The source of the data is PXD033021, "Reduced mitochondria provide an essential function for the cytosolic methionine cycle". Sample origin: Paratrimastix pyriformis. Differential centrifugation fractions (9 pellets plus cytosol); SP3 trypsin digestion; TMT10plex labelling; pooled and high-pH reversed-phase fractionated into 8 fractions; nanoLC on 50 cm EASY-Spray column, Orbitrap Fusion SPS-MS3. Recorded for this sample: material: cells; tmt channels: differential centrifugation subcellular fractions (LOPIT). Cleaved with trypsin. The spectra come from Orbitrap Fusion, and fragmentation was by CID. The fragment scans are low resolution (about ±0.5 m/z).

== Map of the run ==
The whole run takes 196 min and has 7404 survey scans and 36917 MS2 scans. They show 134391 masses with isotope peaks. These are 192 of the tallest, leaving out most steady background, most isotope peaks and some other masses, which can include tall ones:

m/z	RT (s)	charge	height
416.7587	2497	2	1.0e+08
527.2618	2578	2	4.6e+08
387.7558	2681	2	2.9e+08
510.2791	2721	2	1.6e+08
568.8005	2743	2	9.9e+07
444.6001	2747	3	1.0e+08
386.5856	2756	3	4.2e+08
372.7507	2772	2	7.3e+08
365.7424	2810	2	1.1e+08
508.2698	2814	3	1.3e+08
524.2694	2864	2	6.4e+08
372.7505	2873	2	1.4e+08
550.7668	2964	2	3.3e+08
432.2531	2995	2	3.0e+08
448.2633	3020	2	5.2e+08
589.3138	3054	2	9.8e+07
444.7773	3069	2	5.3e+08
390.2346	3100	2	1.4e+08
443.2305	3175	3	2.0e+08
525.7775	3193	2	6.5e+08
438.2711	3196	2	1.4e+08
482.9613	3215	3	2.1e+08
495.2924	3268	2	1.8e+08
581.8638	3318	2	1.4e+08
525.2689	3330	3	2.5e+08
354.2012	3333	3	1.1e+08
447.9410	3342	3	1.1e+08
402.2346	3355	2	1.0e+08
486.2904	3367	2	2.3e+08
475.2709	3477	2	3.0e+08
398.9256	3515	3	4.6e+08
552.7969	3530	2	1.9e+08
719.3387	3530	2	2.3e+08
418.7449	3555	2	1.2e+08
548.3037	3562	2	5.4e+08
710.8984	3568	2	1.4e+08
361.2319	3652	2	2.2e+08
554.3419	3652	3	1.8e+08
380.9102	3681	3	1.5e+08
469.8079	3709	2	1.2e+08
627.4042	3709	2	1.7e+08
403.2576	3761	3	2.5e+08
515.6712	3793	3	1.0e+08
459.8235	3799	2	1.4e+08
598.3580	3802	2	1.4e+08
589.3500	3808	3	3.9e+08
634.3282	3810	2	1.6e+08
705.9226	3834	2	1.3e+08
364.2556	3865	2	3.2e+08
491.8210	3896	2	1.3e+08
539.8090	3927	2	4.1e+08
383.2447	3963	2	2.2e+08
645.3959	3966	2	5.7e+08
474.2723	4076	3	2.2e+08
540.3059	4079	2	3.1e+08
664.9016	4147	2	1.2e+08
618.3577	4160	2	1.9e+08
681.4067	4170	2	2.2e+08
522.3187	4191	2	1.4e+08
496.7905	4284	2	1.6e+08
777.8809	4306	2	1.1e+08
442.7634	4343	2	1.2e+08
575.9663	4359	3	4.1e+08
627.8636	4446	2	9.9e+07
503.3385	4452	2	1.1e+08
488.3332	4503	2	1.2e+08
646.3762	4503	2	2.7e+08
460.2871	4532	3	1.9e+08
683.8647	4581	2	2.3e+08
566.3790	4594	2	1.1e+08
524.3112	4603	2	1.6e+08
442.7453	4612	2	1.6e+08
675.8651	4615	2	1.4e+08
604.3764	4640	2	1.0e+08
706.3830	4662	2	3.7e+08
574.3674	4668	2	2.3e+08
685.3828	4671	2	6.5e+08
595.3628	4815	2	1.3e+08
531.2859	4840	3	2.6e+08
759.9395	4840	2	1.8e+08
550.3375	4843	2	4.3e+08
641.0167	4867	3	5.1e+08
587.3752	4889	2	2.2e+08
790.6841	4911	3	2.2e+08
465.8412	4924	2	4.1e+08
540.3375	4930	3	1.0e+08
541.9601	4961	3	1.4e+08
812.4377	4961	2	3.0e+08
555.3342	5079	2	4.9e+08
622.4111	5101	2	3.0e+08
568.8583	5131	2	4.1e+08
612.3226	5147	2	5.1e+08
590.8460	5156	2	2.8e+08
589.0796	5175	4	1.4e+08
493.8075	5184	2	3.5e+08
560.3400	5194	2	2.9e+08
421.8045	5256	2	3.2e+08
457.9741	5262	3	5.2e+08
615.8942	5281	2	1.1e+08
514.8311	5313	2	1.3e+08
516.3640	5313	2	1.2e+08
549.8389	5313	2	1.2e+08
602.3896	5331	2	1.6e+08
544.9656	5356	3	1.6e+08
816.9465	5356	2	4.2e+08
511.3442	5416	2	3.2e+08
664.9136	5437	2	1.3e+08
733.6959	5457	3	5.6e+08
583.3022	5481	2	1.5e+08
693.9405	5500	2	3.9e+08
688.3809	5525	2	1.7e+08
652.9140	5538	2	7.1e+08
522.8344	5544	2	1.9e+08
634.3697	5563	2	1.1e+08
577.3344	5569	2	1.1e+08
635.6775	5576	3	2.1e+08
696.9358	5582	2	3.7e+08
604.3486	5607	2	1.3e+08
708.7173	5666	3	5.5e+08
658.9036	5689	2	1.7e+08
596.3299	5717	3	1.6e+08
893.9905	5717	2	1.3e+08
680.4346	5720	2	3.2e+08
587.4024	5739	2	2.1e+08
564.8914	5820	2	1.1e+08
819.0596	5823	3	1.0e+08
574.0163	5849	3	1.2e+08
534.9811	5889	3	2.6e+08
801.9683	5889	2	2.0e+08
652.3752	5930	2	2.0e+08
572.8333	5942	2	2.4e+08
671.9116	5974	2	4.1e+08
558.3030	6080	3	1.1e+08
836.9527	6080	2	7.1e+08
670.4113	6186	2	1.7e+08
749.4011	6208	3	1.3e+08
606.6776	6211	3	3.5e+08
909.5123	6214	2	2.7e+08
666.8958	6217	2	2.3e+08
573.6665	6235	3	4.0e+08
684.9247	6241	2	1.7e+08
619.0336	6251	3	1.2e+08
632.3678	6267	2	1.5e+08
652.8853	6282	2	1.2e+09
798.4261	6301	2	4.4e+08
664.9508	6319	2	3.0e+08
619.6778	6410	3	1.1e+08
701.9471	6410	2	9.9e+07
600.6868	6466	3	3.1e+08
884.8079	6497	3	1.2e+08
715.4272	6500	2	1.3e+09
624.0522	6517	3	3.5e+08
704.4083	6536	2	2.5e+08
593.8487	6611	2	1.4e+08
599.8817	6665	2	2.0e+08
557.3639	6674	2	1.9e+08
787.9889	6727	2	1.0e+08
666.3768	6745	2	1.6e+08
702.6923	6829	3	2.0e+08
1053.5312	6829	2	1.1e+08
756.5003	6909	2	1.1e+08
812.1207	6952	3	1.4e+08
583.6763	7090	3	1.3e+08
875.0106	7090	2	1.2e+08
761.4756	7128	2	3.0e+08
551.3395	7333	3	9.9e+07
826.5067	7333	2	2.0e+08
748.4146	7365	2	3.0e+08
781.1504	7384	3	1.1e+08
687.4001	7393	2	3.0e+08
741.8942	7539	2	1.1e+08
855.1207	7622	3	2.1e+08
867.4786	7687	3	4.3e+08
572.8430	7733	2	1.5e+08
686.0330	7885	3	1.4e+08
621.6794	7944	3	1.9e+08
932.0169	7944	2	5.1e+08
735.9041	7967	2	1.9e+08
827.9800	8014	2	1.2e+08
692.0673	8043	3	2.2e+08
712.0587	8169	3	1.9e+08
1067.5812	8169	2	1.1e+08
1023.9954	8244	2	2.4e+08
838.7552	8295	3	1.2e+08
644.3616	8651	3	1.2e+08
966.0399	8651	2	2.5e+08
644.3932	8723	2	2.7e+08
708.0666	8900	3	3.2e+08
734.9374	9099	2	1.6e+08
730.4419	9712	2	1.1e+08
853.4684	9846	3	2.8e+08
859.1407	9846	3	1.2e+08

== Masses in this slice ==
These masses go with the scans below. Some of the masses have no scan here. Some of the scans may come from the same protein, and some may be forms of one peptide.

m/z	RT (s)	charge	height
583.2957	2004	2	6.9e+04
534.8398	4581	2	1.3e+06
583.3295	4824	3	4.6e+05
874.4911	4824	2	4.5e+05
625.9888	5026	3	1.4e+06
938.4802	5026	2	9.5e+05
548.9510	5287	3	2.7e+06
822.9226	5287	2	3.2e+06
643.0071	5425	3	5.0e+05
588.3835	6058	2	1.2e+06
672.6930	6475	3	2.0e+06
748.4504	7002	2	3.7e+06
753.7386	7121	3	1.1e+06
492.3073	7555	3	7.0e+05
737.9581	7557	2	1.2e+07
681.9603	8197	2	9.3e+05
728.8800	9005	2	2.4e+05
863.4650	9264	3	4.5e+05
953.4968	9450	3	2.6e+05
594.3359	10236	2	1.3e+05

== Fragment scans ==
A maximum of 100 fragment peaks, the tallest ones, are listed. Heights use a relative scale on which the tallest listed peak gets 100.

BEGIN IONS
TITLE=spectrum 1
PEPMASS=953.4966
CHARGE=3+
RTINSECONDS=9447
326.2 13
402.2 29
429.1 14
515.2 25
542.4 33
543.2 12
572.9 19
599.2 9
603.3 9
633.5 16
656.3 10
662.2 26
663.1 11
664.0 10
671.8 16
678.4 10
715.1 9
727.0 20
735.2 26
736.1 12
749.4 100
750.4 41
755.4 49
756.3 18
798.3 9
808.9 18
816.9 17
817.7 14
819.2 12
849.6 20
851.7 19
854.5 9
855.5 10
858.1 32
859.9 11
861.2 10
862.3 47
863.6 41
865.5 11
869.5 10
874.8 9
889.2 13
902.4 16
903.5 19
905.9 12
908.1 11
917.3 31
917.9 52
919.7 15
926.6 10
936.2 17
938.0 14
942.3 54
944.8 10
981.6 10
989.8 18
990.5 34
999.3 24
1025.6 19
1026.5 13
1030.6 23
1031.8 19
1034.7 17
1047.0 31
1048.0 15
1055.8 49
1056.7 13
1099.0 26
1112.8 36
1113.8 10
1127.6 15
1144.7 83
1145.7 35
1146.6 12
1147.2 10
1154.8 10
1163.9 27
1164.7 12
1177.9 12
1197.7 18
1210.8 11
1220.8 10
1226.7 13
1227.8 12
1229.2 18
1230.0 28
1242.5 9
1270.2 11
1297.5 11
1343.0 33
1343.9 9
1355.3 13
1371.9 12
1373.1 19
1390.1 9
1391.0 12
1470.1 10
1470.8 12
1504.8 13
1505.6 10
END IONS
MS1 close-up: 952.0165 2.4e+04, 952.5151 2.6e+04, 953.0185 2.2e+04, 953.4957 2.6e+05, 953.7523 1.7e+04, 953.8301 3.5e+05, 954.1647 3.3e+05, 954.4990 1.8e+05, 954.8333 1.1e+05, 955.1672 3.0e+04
Plausible peptides: {"(tmt)-QAINVM(ox)QNPLDYNSYISFLNIR": "99%"}
Protein: ABC transporter H family member 2 (PAPYR_9321, A0ABQ8UCT6)
Assigned peaks: y6 = 749.4, b8 = 1144.7, b14++ = 917.9, b16++ = 1055.8, b5 = 755.4, y7 = 862.3, y6 M+1 = 750.4, y9 = 1112.8, b8 M+1 = 1145.7, b21++ = 1343.0, b3 = 542.4, y14++ = 858.1, y3 = 402.2, y5 = 662.2, b17++ = 1099.0, y4 = 515.2, b7 = 1030.6, y8 = 1025.6, b19++ = 1229.2, b5 M+1 = 756.3, b12++ = 816.9, b6 = 902.4, y8 M+1 = 1026.5, y12 = 1504.8, y10 = 1226.7, b3 M+1 = 543.2, y10 M+1 = 1227.8, y5 M+1 = 663.1, b4 = 656.3, y12 M+1 = 1505.6, y9 M+1 = 1113.8

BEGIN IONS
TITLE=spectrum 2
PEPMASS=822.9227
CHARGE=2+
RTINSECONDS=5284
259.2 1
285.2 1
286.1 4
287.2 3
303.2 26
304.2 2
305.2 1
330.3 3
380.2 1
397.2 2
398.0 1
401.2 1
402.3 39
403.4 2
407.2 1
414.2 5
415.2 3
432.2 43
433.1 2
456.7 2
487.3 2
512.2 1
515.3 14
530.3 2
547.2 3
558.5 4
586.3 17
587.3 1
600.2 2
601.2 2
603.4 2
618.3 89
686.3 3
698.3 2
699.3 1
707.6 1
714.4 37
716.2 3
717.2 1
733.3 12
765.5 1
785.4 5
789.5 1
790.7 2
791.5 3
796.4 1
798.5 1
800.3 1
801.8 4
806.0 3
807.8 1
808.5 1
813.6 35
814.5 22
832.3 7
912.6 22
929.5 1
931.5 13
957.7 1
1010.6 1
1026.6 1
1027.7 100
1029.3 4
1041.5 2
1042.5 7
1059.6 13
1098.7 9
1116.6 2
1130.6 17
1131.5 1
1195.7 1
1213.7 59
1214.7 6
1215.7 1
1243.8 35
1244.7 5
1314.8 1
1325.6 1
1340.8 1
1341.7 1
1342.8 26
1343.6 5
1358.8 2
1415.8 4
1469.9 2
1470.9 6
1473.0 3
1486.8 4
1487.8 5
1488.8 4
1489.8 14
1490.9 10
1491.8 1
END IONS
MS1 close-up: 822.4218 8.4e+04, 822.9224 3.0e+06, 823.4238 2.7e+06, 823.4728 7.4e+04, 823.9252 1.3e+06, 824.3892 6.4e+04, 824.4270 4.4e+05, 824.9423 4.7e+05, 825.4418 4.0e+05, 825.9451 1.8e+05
Plausible peptides: {"(tmt)-GDLAQVVDADEQR": "99%"}
Protein: Transcription elongation factor SPT5 (PAPYR_9632, A0ABQ8U7U9)
Assigned peaks: b8 = 1027.7, y5 = 618.3, b10 = 1213.7, y3 = 432.2, b2 = 402.3, b5 = 714.4, y11 = 1243.8, b6 = 813.6, b11 = 1342.8, y2 = 303.2, b7 = 912.6, b6 M+1 = 814.5, y10 = 1130.6, b4 = 586.3, b3 = 515.3, y9 = 1059.6, y8 = 931.5, y6 = 733.3, b9 = 1098.7, y7 = 832.3, y9-NH3 = 1042.5, b10 M+1 = 1214.7, b12 = 1470.9, y11 M+1 = 1244.7, a4 = 558.5, y4 = 547.2, a3 = 487.3, y9-H2O = 1041.5, y3 M+1 = 433.1, b2 M+1 = 403.4, y10 M+1 = 1131.5, b4 M+1 = 587.3

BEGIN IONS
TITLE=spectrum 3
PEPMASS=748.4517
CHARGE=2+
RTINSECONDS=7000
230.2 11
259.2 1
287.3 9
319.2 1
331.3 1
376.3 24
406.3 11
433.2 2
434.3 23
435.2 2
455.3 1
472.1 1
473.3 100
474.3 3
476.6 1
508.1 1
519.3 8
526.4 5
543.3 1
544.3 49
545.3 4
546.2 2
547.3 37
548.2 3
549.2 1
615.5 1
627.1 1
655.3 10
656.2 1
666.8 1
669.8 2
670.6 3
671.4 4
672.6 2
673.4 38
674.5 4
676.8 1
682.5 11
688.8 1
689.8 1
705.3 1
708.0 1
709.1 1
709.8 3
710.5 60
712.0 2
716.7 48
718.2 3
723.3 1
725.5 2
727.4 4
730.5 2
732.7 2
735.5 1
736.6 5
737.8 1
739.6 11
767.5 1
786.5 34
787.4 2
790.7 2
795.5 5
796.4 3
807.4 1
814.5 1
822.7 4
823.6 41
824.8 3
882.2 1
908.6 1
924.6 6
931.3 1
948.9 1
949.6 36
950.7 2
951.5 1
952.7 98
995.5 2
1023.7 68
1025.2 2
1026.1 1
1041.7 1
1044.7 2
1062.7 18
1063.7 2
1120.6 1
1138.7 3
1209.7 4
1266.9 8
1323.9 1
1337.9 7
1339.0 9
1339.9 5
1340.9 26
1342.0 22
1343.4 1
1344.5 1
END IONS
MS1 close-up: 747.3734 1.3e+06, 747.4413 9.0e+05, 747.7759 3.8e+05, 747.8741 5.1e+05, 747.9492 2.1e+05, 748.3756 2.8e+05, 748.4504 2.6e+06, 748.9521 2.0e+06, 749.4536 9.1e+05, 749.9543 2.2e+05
Plausible peptides: {"(tmt)-GFLYIEAPK(tmt)": "99%"}
Protein: Transcription elongation factor SPT5 (PAPYR_9632, A0ABQ8U7U9)
Assigned peaks: y2 = 473.3, b6 = 952.7, b7 = 1023.7, b4 = 710.5, y3 = 544.3, b5 = 823.6, y4 = 673.4, b3 = 547.3, y6 = 949.6, y5 = 786.5, y1 = 376.3, b2 = 434.3, y7 = 1062.7, a2 = 406.3, precursor-H2O++ = 739.6, a4 = 682.5, y4-H2O = 655.3, b1 = 287.3, a3 = 519.3, a6 = 924.6, a5 = 795.5, y3-H2O = 526.4, y8 = 1209.7, y3 M+1 = 545.3, y4 M+1 = 674.5, y2 M+1 = 474.3, b3 M+1 = 548.2, y6 M+1 = 950.7, b2 M+1 = 435.2, y5 M+1 = 787.4, y7-H2O = 1044.7, y7 M+1 = 1063.7, y4-H2O M+1 = 656.2

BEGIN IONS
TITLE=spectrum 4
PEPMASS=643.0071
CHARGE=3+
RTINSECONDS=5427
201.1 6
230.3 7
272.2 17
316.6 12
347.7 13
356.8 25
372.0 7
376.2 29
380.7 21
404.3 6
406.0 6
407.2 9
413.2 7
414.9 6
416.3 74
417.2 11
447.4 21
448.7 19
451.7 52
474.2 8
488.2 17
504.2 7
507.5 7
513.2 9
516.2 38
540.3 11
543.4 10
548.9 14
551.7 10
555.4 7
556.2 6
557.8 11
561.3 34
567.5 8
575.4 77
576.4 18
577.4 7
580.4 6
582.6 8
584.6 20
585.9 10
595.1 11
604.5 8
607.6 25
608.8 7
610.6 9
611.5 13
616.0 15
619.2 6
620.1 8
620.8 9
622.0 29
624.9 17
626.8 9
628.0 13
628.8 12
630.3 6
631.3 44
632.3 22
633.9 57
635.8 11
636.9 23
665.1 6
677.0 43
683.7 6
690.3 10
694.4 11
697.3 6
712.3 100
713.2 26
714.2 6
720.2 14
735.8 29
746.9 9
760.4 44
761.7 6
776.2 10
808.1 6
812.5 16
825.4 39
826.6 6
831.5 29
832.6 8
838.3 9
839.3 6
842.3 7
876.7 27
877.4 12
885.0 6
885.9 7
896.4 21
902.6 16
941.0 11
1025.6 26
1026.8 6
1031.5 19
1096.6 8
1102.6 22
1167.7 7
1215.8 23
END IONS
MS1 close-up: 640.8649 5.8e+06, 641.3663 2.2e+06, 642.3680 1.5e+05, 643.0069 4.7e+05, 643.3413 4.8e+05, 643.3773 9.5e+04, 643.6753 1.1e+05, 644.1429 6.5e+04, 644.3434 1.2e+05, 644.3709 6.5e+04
Plausible peptides: {"(tmt)-TTEAQAAEAIHSALER": "99%"}
Protein: GH3 auxin-responsive promoter-binding protein (PAPYR_4907, A0ABQ8UL01)
Assigned peaks: y6 = 712.3, y5 = 575.4, b6++ = 416.3, b5 = 760.4, b11++ = 677.0, y7 = 825.4, b8++ = 516.2, b3 = 561.3, b6 = 831.5, y6 M+1 = 713.2, y9 = 1025.6, y6++ = 356.8, b10 = 1215.8, b9 = 1102.6, y8 = 896.4, y11++ = 584.6, y8++ = 448.7, b8 = 1031.5, y5 M+1 = 576.4, y4 = 488.2, b7 = 902.6, b14++ = 812.5, b12++ = 720.2, y10++ = 548.9, b15++ = 877.4, y6-H2O = 694.4, b9++ = 551.7, y9++ = 513.2, b13-H2O++ = 746.9, b6 M+1 = 832.6, y10 = 1096.6, y11 = 1167.7, y7 M+1 = 826.6, a2 = 404.3, y9 M+1 = 1026.8

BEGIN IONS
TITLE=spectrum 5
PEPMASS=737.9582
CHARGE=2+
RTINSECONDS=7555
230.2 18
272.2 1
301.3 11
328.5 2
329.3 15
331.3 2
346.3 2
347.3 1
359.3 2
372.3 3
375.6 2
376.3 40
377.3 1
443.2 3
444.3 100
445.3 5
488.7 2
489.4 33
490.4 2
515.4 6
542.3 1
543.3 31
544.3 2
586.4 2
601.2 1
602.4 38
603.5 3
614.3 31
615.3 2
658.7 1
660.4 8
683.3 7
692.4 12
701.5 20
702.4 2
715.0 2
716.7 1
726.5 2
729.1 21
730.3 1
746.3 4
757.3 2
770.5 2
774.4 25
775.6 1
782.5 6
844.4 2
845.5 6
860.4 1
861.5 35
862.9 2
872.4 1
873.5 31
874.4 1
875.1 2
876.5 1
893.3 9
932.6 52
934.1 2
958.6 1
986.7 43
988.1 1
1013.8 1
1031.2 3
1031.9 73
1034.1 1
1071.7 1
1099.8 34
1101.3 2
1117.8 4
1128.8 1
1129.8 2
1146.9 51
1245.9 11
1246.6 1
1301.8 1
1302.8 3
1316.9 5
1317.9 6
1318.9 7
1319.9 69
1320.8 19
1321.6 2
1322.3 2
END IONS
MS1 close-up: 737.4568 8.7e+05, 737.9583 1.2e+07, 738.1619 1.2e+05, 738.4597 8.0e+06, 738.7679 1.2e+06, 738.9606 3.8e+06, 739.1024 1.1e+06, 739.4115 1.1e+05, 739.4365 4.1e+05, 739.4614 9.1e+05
Plausible peptides: {"(tmt)-VDVAC(cam)VLLK(tmt)": "99%"}
Protein: Proteasome subunit beta type-7 (PAPYR_456, A0ABQ8V282)
Assigned peaks: b2 = 444.3, y7 = 1031.9, y6 = 932.6, y8 = 1146.9, b7 = 986.7, y1 = 376.3, y3 = 602.4, y5 = 861.5, b8 = 1099.8, y2 = 489.4, b3 = 543.3, b6 = 873.5, b4 = 614.3, b5 = 774.4, precursor-H2O++ = 729.1, y4 = 701.5, b1 = 329.3, a1 = 301.3, a3 = 515.4, a6 = 845.5, b2 M+1 = 445.3, y3 M+1 = 603.5, b3 M+1 = 544.3, b4 M+1 = 615.3, y8-NH3 = 1129.8, y5-NH3 = 844.4, y4 M+1 = 702.4, y2 M+1 = 490.4, y1 M+1 = 377.3, b6 M+1 = 874.4

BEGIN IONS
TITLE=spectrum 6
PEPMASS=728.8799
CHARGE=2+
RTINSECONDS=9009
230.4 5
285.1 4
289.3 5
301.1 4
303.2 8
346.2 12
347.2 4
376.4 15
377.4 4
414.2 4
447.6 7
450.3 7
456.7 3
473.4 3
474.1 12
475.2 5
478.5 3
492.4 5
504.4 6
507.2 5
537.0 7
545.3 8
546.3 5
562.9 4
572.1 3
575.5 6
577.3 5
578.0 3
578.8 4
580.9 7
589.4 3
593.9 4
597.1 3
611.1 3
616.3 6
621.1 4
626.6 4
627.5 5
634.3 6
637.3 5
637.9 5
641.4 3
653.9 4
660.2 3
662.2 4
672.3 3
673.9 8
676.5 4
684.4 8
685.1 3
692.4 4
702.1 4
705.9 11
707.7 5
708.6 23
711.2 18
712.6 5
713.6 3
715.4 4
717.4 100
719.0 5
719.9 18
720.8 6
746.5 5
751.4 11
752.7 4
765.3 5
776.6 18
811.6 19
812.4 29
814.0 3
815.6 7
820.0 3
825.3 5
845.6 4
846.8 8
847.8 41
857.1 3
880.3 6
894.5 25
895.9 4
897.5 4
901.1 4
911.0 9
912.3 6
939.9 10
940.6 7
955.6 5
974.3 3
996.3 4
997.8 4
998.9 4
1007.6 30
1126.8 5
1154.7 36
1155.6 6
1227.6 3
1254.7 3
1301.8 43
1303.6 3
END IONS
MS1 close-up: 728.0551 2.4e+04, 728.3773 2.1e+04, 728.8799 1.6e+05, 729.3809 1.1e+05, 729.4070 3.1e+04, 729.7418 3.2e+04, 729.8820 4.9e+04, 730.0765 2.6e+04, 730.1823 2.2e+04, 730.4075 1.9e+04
Plausible peptides: {"(tmt)-AIYGMELFFH": "99%"}
Protein: Transcription elongation factor SPT5 (PAPYR_9632, A0ABQ8U7U9)
Assigned peaks: b9 = 1301.8, b8 = 1154.7, b7 = 1007.6, b6 = 894.5, precursor-H2O++ = 719.9, y2 = 303.2, y4-H2O = 545.3, y3 = 450.3, b8 M+1 = 1155.6, y5 = 692.4

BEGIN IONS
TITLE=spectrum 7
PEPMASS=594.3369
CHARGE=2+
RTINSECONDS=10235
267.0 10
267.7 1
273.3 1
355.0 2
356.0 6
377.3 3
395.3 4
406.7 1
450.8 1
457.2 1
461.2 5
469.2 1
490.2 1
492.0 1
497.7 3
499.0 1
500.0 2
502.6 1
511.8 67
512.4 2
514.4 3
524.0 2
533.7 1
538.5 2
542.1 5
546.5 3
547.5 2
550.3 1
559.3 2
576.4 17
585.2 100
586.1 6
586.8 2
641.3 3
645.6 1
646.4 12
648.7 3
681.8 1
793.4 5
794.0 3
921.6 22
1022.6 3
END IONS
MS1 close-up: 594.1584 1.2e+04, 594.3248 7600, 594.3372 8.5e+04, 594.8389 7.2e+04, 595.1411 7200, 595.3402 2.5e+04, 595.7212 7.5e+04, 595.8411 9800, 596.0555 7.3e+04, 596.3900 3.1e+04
Plausible peptides: {"(tmt)-IGFVFQTF": "99%"}
Protein: ABC transporter H family member 2 (PAPYR_9321, A0ABQ8UCT6)
Assigned peaks: precursor-H2O++ = 585.2, b6 = 921.6, b4 = 646.4, y2 = 267.0, y4 = 542.1, b5 = 793.4, y3 = 395.3, y3-H2O = 377.3, y5 = 641.3, b7 = 1022.6

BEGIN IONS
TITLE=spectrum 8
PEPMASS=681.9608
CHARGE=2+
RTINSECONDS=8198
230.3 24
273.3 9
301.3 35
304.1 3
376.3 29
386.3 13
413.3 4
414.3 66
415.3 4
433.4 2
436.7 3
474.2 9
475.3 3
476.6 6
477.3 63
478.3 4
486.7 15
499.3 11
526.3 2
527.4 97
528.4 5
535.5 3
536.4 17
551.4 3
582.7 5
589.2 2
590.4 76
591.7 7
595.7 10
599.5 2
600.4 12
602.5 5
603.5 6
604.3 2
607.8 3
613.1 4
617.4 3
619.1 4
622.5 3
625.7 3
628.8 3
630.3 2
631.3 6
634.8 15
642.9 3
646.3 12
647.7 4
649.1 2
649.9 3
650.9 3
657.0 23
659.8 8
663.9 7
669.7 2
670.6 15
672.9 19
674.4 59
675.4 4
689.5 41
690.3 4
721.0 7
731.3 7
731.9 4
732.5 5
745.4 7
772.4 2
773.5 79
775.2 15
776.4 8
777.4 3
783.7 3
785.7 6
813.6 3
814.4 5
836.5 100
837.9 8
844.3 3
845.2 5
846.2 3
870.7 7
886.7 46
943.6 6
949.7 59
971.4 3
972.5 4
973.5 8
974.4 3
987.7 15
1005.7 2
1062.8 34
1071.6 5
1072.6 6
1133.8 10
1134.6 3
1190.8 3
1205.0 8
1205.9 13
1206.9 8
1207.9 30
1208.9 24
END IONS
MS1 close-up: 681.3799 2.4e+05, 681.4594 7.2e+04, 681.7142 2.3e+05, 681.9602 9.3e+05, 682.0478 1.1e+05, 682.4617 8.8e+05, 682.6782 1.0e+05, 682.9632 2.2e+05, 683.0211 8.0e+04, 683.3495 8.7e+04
Plausible peptides: {"(tmt)-ALLFVITK(tmt)": "99%"}
Protein: Transcription elongation factor SPT5 (PAPYR_9632, A0ABQ8U7U9)
Assigned peaks: y5 = 836.5, b3 = 527.4, b5 = 773.5, y3 = 590.4, b2 = 414.3, y2 = 477.3, b4 = 674.4, y6 = 949.7, b6 = 886.7, y4 = 689.5, b1 = 301.3, y7 = 1062.8, y1 = 376.3, precursor-H2O++ = 672.9, b7 = 987.7, a2 = 386.3, a3 = 499.3, a1 = 273.3, b3 M+1 = 528.4, y2 M+1 = 478.3, y4 M+1 = 690.3, b4 M+1 = 675.4, b2 M+1 = 415.3

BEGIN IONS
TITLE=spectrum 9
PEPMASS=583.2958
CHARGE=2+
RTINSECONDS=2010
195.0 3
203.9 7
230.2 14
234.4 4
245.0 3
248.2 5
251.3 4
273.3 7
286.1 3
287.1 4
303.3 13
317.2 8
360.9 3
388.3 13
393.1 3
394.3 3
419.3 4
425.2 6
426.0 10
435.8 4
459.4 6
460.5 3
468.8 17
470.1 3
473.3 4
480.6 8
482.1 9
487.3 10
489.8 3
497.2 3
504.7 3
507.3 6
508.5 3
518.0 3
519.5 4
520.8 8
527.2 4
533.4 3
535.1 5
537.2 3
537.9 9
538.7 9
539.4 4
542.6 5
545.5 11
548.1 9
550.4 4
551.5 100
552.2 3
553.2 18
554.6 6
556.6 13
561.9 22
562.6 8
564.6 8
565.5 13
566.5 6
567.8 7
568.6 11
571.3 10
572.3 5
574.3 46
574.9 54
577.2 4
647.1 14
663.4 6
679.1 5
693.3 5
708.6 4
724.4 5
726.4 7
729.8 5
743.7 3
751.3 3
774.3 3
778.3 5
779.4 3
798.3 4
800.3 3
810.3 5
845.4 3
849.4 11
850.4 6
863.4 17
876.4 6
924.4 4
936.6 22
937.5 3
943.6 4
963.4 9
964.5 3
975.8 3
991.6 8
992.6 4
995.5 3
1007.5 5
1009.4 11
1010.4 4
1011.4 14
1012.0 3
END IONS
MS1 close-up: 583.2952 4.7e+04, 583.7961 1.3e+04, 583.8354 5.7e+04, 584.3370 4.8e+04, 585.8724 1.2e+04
Plausible peptides: {"(tmt)-SAVC(cam)SEGAR": "95%"}
Protein: Transcription elongation factor SPT5 (PAPYR_9632, A0ABQ8U7U9)
Assigned peaks: precursor-H2O++ = 574.3, b6 = 863.4, y3 = 303.3, b2 = 388.3, y8 = 849.4, b3 = 487.3, b1 = 317.2, b8 = 991.6, y8 M+1 = 850.4, a3 = 459.4, b8 M+1 = 992.6, b6-H2O = 845.4

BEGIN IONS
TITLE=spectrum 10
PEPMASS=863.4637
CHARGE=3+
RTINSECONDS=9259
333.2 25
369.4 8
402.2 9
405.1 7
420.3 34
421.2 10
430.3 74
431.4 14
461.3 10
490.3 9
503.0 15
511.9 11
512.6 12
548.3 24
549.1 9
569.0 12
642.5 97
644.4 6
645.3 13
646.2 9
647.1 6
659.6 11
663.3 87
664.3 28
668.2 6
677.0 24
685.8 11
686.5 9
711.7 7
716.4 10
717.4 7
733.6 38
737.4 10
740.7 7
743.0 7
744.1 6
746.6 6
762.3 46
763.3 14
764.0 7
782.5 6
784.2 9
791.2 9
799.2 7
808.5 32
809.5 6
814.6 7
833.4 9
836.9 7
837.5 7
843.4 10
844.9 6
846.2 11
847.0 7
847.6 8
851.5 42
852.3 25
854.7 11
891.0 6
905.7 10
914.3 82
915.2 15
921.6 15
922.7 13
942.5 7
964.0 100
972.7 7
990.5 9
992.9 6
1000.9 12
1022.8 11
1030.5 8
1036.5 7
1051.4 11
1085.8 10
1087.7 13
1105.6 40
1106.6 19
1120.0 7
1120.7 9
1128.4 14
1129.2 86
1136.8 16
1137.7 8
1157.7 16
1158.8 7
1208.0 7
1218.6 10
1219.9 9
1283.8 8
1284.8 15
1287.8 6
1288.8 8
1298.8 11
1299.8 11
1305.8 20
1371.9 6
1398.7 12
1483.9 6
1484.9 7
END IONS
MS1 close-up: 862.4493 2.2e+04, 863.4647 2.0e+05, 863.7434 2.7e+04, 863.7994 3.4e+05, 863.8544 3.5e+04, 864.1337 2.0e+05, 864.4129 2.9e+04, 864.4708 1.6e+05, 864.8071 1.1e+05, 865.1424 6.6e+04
Plausible peptides: {"(tmt)-TVPPLALTNFSIDEVVDQSGTR": "99%"}
Protein: GH3 auxin-responsive promoter-binding protein (PAPYR_4907, A0ABQ8UL01)
Assigned peaks: b16++ = 964.0, b10++ = 642.5, y6 = 663.3, b15++ = 914.3, b2 = 430.3, y7 = 762.3, y10 = 1105.6, b12-H2O++ = 733.6, y4 = 420.3, b6 = 808.5, y6 M+1 = 664.3, y3 = 333.2, b11-H2O++ = 677.0, y5 = 548.3, y12 = 1305.8, y10 M+1 = 1106.6, b9 = 1136.8, b7 = 921.6, b2 M+1 = 431.4, y7 M+1 = 763.3, b11++ = 685.8, b8 = 1022.8, b5 = 737.4, y11 = 1218.6, y4 M+1 = 421.2, y5 M+1 = 549.1, y14++ = 784.2, y4-H2O or a2 = 402.2, b13-H2O++ = 791.2, y9 = 990.5, b9 M+1 = 1137.7, b10 = 1283.8, b12 M+1 = 1484.9, b12 = 1483.9, y12-H2O++ = 644.4, b6 M+1 = 809.5, y16++ = 891.0

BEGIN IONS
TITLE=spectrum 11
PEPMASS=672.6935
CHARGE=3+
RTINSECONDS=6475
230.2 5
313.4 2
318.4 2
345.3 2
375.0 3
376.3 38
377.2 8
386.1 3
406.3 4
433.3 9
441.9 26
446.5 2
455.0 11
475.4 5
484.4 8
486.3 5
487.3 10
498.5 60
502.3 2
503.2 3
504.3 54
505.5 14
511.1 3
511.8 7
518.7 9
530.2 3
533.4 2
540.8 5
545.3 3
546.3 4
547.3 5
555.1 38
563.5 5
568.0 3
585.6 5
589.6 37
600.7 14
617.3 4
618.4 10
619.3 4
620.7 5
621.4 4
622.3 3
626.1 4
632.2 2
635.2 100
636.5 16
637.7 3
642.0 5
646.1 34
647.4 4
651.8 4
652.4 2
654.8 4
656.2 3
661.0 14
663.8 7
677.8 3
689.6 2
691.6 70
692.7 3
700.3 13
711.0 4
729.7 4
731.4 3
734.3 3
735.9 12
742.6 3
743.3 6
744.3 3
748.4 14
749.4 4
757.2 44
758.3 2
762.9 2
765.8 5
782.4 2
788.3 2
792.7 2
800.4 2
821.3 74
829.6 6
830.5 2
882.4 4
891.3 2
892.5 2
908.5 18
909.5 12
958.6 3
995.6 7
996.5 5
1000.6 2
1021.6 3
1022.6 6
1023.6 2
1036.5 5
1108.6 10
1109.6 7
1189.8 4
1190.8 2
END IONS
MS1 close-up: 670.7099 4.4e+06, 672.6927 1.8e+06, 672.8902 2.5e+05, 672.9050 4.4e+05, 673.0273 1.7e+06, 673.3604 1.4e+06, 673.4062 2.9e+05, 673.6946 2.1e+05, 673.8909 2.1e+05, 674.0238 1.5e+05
Plausible peptides: {"(tmt)-GHEEEALIC(cam)LMQK(tmt)": "99%"}
Protein: Transcription elongation factor SPT5 (PAPYR_9632, A0ABQ8U7U9)
Assigned peaks: b9++ = 635.2, b12++ = 821.3, b10++ = 691.6, b7++ = 498.5, y2 = 504.3, b11++ = 757.2, b8++ = 555.1, y1 = 376.3, b6++ = 441.9, y5 = 908.5, y2 M+1 = 505.5, y4 = 748.4, y5 M+1 = 909.5, y5++ = 455.0, y2-NH3 = 487.3, y3-NH3 = 618.4, b8 = 1108.6, y1 M+1 = 377.2, b7 = 995.6, b8 M+1 = 1109.6, b7 M+1 = 996.5, b6 = 882.4, y4 M+1 = 749.4, y3-NH3 M+1 = 619.3, y6 = 1021.6

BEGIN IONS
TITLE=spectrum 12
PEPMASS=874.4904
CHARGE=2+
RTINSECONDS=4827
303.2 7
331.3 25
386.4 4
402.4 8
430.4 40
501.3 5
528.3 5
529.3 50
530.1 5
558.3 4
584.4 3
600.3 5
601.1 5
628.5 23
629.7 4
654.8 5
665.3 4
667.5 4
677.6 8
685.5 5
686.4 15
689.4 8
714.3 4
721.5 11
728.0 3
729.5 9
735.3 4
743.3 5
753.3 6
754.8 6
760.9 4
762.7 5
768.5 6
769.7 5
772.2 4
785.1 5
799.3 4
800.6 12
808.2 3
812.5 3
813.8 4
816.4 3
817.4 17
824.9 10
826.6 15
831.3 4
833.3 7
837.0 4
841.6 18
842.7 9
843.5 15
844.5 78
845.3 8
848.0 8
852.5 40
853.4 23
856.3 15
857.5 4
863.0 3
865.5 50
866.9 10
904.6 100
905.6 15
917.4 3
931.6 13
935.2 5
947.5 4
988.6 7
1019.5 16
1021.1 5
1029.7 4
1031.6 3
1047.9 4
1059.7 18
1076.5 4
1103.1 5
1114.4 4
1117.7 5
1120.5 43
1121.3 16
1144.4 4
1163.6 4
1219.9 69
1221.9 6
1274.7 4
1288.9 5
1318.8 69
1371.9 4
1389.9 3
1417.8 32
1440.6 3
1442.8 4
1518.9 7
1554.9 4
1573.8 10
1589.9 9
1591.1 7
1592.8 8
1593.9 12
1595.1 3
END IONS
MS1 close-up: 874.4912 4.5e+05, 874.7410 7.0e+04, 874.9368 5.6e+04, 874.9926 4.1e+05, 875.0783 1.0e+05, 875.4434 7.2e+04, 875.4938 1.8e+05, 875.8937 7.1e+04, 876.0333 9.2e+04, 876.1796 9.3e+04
Plausible peptides: {"(tmt)-TVVVTDSGATQTALR": "99%"}
Protein: Uncharacterized protein (PAPYR_2618, A0ABQ8UPQ6)
Assigned peaks: y9 = 904.6, b6 = 844.5, y12 = 1219.9, y13 = 1318.8, b3 = 529.3, precursor-H2O++ = 865.5, y11 = 1120.5, b2 = 430.4, y14 = 1417.8, b1 = 331.3, b4 = 628.5, b9 = 1059.7, y8 = 817.4, y10 = 1019.5, b6-H2O = 826.6, y9 M+1 = 905.6, b7 = 931.6, b14 = 1573.8, b5 = 729.5, b6 M+1 = 845.3, y6 = 689.4, a2 = 402.4, a1 = 303.2, b8 = 988.6, b3 M+1 = 530.1, b11 = 1288.9, b4 M+1 = 629.7, b12-H2O = 1371.9, b13-H2O = 1442.8, b12 = 1389.9

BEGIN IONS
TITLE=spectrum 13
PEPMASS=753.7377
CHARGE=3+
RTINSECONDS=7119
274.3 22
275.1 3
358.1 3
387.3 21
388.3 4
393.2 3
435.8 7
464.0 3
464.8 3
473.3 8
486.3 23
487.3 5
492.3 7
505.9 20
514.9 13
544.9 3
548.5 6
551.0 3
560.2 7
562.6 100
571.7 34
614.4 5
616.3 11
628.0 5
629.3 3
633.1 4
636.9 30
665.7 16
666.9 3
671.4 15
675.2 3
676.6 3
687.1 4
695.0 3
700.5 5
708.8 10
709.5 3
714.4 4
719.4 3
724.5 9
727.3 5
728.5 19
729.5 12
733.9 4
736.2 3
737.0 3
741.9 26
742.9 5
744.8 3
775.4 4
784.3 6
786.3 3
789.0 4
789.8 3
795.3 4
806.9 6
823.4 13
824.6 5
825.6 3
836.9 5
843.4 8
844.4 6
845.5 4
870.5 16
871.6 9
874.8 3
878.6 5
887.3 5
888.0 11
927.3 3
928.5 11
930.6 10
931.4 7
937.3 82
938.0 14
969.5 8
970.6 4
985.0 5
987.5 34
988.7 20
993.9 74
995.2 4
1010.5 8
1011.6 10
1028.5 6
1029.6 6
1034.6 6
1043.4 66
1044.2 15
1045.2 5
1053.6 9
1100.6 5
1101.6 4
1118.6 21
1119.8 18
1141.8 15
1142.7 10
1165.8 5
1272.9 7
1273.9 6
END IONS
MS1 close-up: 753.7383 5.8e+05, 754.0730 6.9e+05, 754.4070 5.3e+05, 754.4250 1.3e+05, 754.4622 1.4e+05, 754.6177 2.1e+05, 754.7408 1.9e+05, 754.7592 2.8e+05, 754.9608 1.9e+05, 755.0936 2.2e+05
Plausible peptides: {"(tmt)-GADVGQIGTIMGSDGGQVIVR": "99%"}
Protein: Transcription elongation factor SPT5 (PAPYR_9632, A0ABQ8U7U9)
Assigned peaks: b10-H2O++ = 562.6, b18++ = 937.3, b19++ = 993.9, b20++ = 1043.4, y10 = 987.5, b10++ = 571.7, b11++ = 636.9, y4 = 486.3, y2 = 274.3, y11 = 1118.6, y3 = 387.3, y10 M+1 = 988.7, y7 = 728.5, y11 M+1 = 1119.8, b12++ = 665.7, b7 = 870.5, y6 = 671.4, b9++ = 514.9, b16++ = 823.4, y12++ = 616.3, y9 = 930.6, b13++ = 708.8, b7 M+1 = 871.6, b3 = 473.3, y8 = 843.4, b9-H2O = 1010.5, y9 M+1 = 931.4, b9 = 1028.5, y5 = 614.4, y4 M+1 = 487.3, y3 M+1 = 388.3, b5 = 629.3

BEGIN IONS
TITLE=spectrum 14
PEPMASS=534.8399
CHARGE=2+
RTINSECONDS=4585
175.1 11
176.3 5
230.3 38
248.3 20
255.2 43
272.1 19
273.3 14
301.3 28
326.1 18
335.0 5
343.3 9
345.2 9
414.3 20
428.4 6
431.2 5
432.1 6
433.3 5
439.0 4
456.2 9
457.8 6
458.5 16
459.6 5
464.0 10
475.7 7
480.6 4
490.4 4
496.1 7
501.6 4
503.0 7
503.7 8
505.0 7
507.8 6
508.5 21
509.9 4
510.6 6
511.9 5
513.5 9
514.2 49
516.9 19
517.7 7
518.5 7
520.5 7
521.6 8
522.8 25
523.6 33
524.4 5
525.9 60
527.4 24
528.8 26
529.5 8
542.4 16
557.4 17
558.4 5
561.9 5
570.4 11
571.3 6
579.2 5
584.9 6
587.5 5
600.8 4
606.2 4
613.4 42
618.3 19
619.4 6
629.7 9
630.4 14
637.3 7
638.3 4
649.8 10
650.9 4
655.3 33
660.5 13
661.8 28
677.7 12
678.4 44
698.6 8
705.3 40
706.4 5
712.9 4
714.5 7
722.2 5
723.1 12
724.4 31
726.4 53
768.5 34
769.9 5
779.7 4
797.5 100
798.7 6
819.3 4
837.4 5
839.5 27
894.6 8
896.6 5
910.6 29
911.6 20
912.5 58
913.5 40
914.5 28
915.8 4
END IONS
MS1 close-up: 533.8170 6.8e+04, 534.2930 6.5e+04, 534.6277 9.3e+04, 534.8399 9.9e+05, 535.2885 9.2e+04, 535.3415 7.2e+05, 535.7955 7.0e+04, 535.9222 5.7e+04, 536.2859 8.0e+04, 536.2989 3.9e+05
Plausible peptides: {"(tmt)-ALQALAPR": "99%"}
Protein: GH3 auxin-responsive promoter-binding protein (PAPYR_4907, A0ABQ8UL01)
Assigned peaks: b6 = 797.5, precursor-H2O++ = 525.9, b5 = 726.4, a3 = 514.2, b4 = 613.4, y7 = 768.5, y6 = 655.3, b1 = 301.3, y5 = 527.4, b2 = 414.3, y2 = 272.1, b3 = 542.4, y1 = 175.1, y3 = 343.3, b7 = 894.6, b6 M+1 = 798.7

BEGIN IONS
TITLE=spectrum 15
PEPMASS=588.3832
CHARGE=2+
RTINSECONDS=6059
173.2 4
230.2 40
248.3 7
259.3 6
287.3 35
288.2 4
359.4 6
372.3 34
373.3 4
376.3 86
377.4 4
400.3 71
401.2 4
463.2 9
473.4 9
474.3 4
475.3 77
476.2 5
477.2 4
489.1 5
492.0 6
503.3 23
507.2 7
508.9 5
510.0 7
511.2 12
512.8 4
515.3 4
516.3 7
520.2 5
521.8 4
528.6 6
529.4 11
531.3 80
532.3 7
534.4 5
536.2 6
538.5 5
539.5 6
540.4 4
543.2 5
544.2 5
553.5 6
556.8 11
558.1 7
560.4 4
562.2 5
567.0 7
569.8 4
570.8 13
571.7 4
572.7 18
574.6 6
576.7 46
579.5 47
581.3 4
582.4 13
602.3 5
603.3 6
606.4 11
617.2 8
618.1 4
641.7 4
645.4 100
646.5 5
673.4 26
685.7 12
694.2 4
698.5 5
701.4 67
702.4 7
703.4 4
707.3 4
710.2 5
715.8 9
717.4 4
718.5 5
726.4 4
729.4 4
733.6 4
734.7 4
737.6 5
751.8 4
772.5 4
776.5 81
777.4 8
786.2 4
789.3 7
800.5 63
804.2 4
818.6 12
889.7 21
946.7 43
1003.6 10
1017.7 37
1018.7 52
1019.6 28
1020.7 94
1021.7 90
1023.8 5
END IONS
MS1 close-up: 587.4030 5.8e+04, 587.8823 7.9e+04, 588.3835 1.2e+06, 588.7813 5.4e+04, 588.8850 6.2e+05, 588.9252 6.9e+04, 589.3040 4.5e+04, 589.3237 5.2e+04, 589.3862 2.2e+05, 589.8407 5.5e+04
Plausible peptides: {"(tmt)-GLMGIVK(tmt)": "35%"}
Protein: Transcription elongation factor SPT5 (PAPYR_9632, A0ABQ8U7U9), if the peptide is right
Assigned peaks: y4 = 645.4, y1 = 376.3, y5 = 776.5, b3 = 531.3, y2 = 475.3, b2 = 400.3, b5 = 701.4, b6 = 800.5, precursor-H2O++ = 579.5, b1 = 287.3, a2 = 372.3, a5 = 673.4, a3 = 503.3, y6 = 889.7, y5 M+1 = 777.4, b3 M+1 = 532.3, b5 M+1 = 702.4, a1 = 259.3, y4 M+1 = 646.5, y2 M+1 = 476.2, a4 = 560.4, y1 M+1 = 377.4, a6 = 772.5, b2 M+1 = 401.2

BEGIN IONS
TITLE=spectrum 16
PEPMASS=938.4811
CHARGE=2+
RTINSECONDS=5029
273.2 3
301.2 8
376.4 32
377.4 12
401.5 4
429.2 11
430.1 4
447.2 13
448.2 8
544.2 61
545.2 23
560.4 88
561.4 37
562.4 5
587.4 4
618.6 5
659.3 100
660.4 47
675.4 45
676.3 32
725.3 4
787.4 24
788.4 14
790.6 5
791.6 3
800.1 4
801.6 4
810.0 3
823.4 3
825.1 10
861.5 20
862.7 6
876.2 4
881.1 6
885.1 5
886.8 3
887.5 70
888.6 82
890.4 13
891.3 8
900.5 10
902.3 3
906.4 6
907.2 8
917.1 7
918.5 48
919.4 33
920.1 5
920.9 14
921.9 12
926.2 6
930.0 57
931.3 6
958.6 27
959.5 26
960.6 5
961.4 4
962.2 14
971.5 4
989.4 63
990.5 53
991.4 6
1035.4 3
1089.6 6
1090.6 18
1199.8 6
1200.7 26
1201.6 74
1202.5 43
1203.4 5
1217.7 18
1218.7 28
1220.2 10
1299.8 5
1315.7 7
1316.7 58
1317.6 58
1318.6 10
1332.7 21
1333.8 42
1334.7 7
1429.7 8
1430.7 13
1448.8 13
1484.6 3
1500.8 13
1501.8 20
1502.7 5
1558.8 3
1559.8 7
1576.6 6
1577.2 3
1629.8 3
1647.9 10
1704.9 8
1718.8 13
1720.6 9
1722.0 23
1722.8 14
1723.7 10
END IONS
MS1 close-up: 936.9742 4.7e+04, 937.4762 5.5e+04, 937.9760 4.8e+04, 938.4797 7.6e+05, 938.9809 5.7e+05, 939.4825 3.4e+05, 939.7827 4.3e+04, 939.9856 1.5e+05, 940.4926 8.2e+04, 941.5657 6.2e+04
Plausible peptides: {"(tmt)-AQDDQMAPDDLAK(tmt)": "99%"}
Protein: Transcription elongation factor SPT5 (PAPYR_9632, A0ABQ8U7U9)
Assigned peaks: b4 = 659.3, y3 = 560.4, b9 = 1201.6, y6 = 887.5, b7 = 989.4, b3 = 544.2, b10 M+1 = 1317.6, b10 = 1316.7, b6 = 918.5, b4 M+1 = 660.4, y4 = 675.4, b9 M+1 = 1202.5, y3 M+1 = 561.4, b6 M+1 = 919.4, y1 = 376.4, y7 = 958.6, y9-NH3 = 1200.7, b5 = 787.4, b3 M+1 = 545.2, y10 = 1332.7, y9 = 1217.7, y2 = 447.2, y11-NH3 = 1430.7, b12 = 1500.8, b2 = 429.2, b6-H2O = 900.5, b1 = 301.2, y10-NH3 = 1315.7, y9-H2O = 1199.8, y8 = 1089.6, y5 = 790.6, b7-H2O = 971.5, b2 M+1 = 430.1, y12-NH3 = 1558.8, a1 = 273.2, y5 M+1 = 791.6

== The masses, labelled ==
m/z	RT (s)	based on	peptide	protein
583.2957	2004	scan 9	(tmt)-SAVC(cam)SEGAR	Transcription elongation factor SPT5 (A0ABQ8U7U9)
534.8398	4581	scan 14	(tmt)-ALQALAPR	GH3 auxin-responsive promoter-binding protein (A0ABQ8UL01)
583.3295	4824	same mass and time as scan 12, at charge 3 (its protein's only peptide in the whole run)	(tmt)-TVVVTDSGATQTALR	Uncharacterized protein (A0ABQ8UPQ6) (rests on one peptide)
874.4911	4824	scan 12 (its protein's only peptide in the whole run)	(tmt)-TVVVTDSGATQTALR	Uncharacterized protein (A0ABQ8UPQ6) (rests on one peptide)
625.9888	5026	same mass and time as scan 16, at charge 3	(tmt)-AQDDQMAPDDLAK(tmt)	Transcription elongation factor SPT5 (A0ABQ8U7U9)
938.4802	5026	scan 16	(tmt)-AQDDQMAPDDLAK(tmt)	Transcription elongation factor SPT5 (A0ABQ8U7U9)
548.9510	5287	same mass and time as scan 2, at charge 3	(tmt)-GDLAQVVDADEQR	Transcription elongation factor SPT5 (A0ABQ8U7U9)
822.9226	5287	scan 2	(tmt)-GDLAQVVDADEQR	Transcription elongation factor SPT5 (A0ABQ8U7U9)
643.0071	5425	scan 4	(tmt)-TTEAQAAEAIHSALER	GH3 auxin-responsive promoter-binding protein (A0ABQ8UL01)
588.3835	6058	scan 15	(tmt)-GLMGIVK(tmt) (only a guess)	Transcription elongation factor SPT5 (A0ABQ8U7U9), if the peptide is right
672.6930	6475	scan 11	(tmt)-GHEEEALIC(cam)LMQK(tmt)	Transcription elongation factor SPT5 (A0ABQ8U7U9)
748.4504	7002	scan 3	(tmt)-GFLYIEAPK(tmt)	Transcription elongation factor SPT5 (A0ABQ8U7U9)
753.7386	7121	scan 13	(tmt)-GADVGQIGTIMGSDGGQVIVR	Transcription elongation factor SPT5 (A0ABQ8U7U9)
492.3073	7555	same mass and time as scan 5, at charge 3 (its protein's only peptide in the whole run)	(tmt)-VDVAC(cam)VLLK(tmt)	Proteasome subunit beta type-7 (A0ABQ8V282) (rests on one peptide)
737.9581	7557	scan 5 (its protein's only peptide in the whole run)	(tmt)-VDVAC(cam)VLLK(tmt)	Proteasome subunit beta type-7 (A0ABQ8V282) (rests on one peptide)
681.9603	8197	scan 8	(tmt)-ALLFVITK(tmt)	Transcription elongation factor SPT5 (A0ABQ8U7U9)
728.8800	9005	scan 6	(tmt)-AIYGMELFFH	Transcription elongation factor SPT5 (A0ABQ8U7U9)
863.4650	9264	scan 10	(tmt)-TVPPLALTNFSIDEVVDQSGTR	GH3 auxin-responsive promoter-binding protein (A0ABQ8UL01)
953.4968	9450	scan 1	(tmt)-QAINVM(ox)QNPLDYNSYISFLNIR	ABC transporter H family member 2 (A0ABQ8UCT6)
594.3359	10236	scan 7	(tmt)-IGFVFQTF	ABC transporter H family member 2 (A0ABQ8UCT6)

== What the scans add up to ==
- Scans 1 and 7: 2 peptides of ABC transporter H family member 2 (PAPYR_9321, A0ABQ8UCT6). These scans cover residues 137-144 and 275-296 of its 303 residues.
- Scans 2, 3, 6, 8, 9, 11, 13 and 16: 8 peptides of Transcription elongation factor SPT5 (PAPYR_9632, A0ABQ8U7U9). These scans cover residues 117-129, 144-161, 168-177, 216-228, 351-363, 704-711 and 1093-1113 of its 1133 residues. Scan 15 may belong here too.
- Scans 4, 10 and 14: 3 peptides of GH3 auxin-responsive promoter-binding protein (PAPYR_4907, A0ABQ8UL01). These scans cover residues 128-135, 909-924 and 935-956 of its 1085 residues.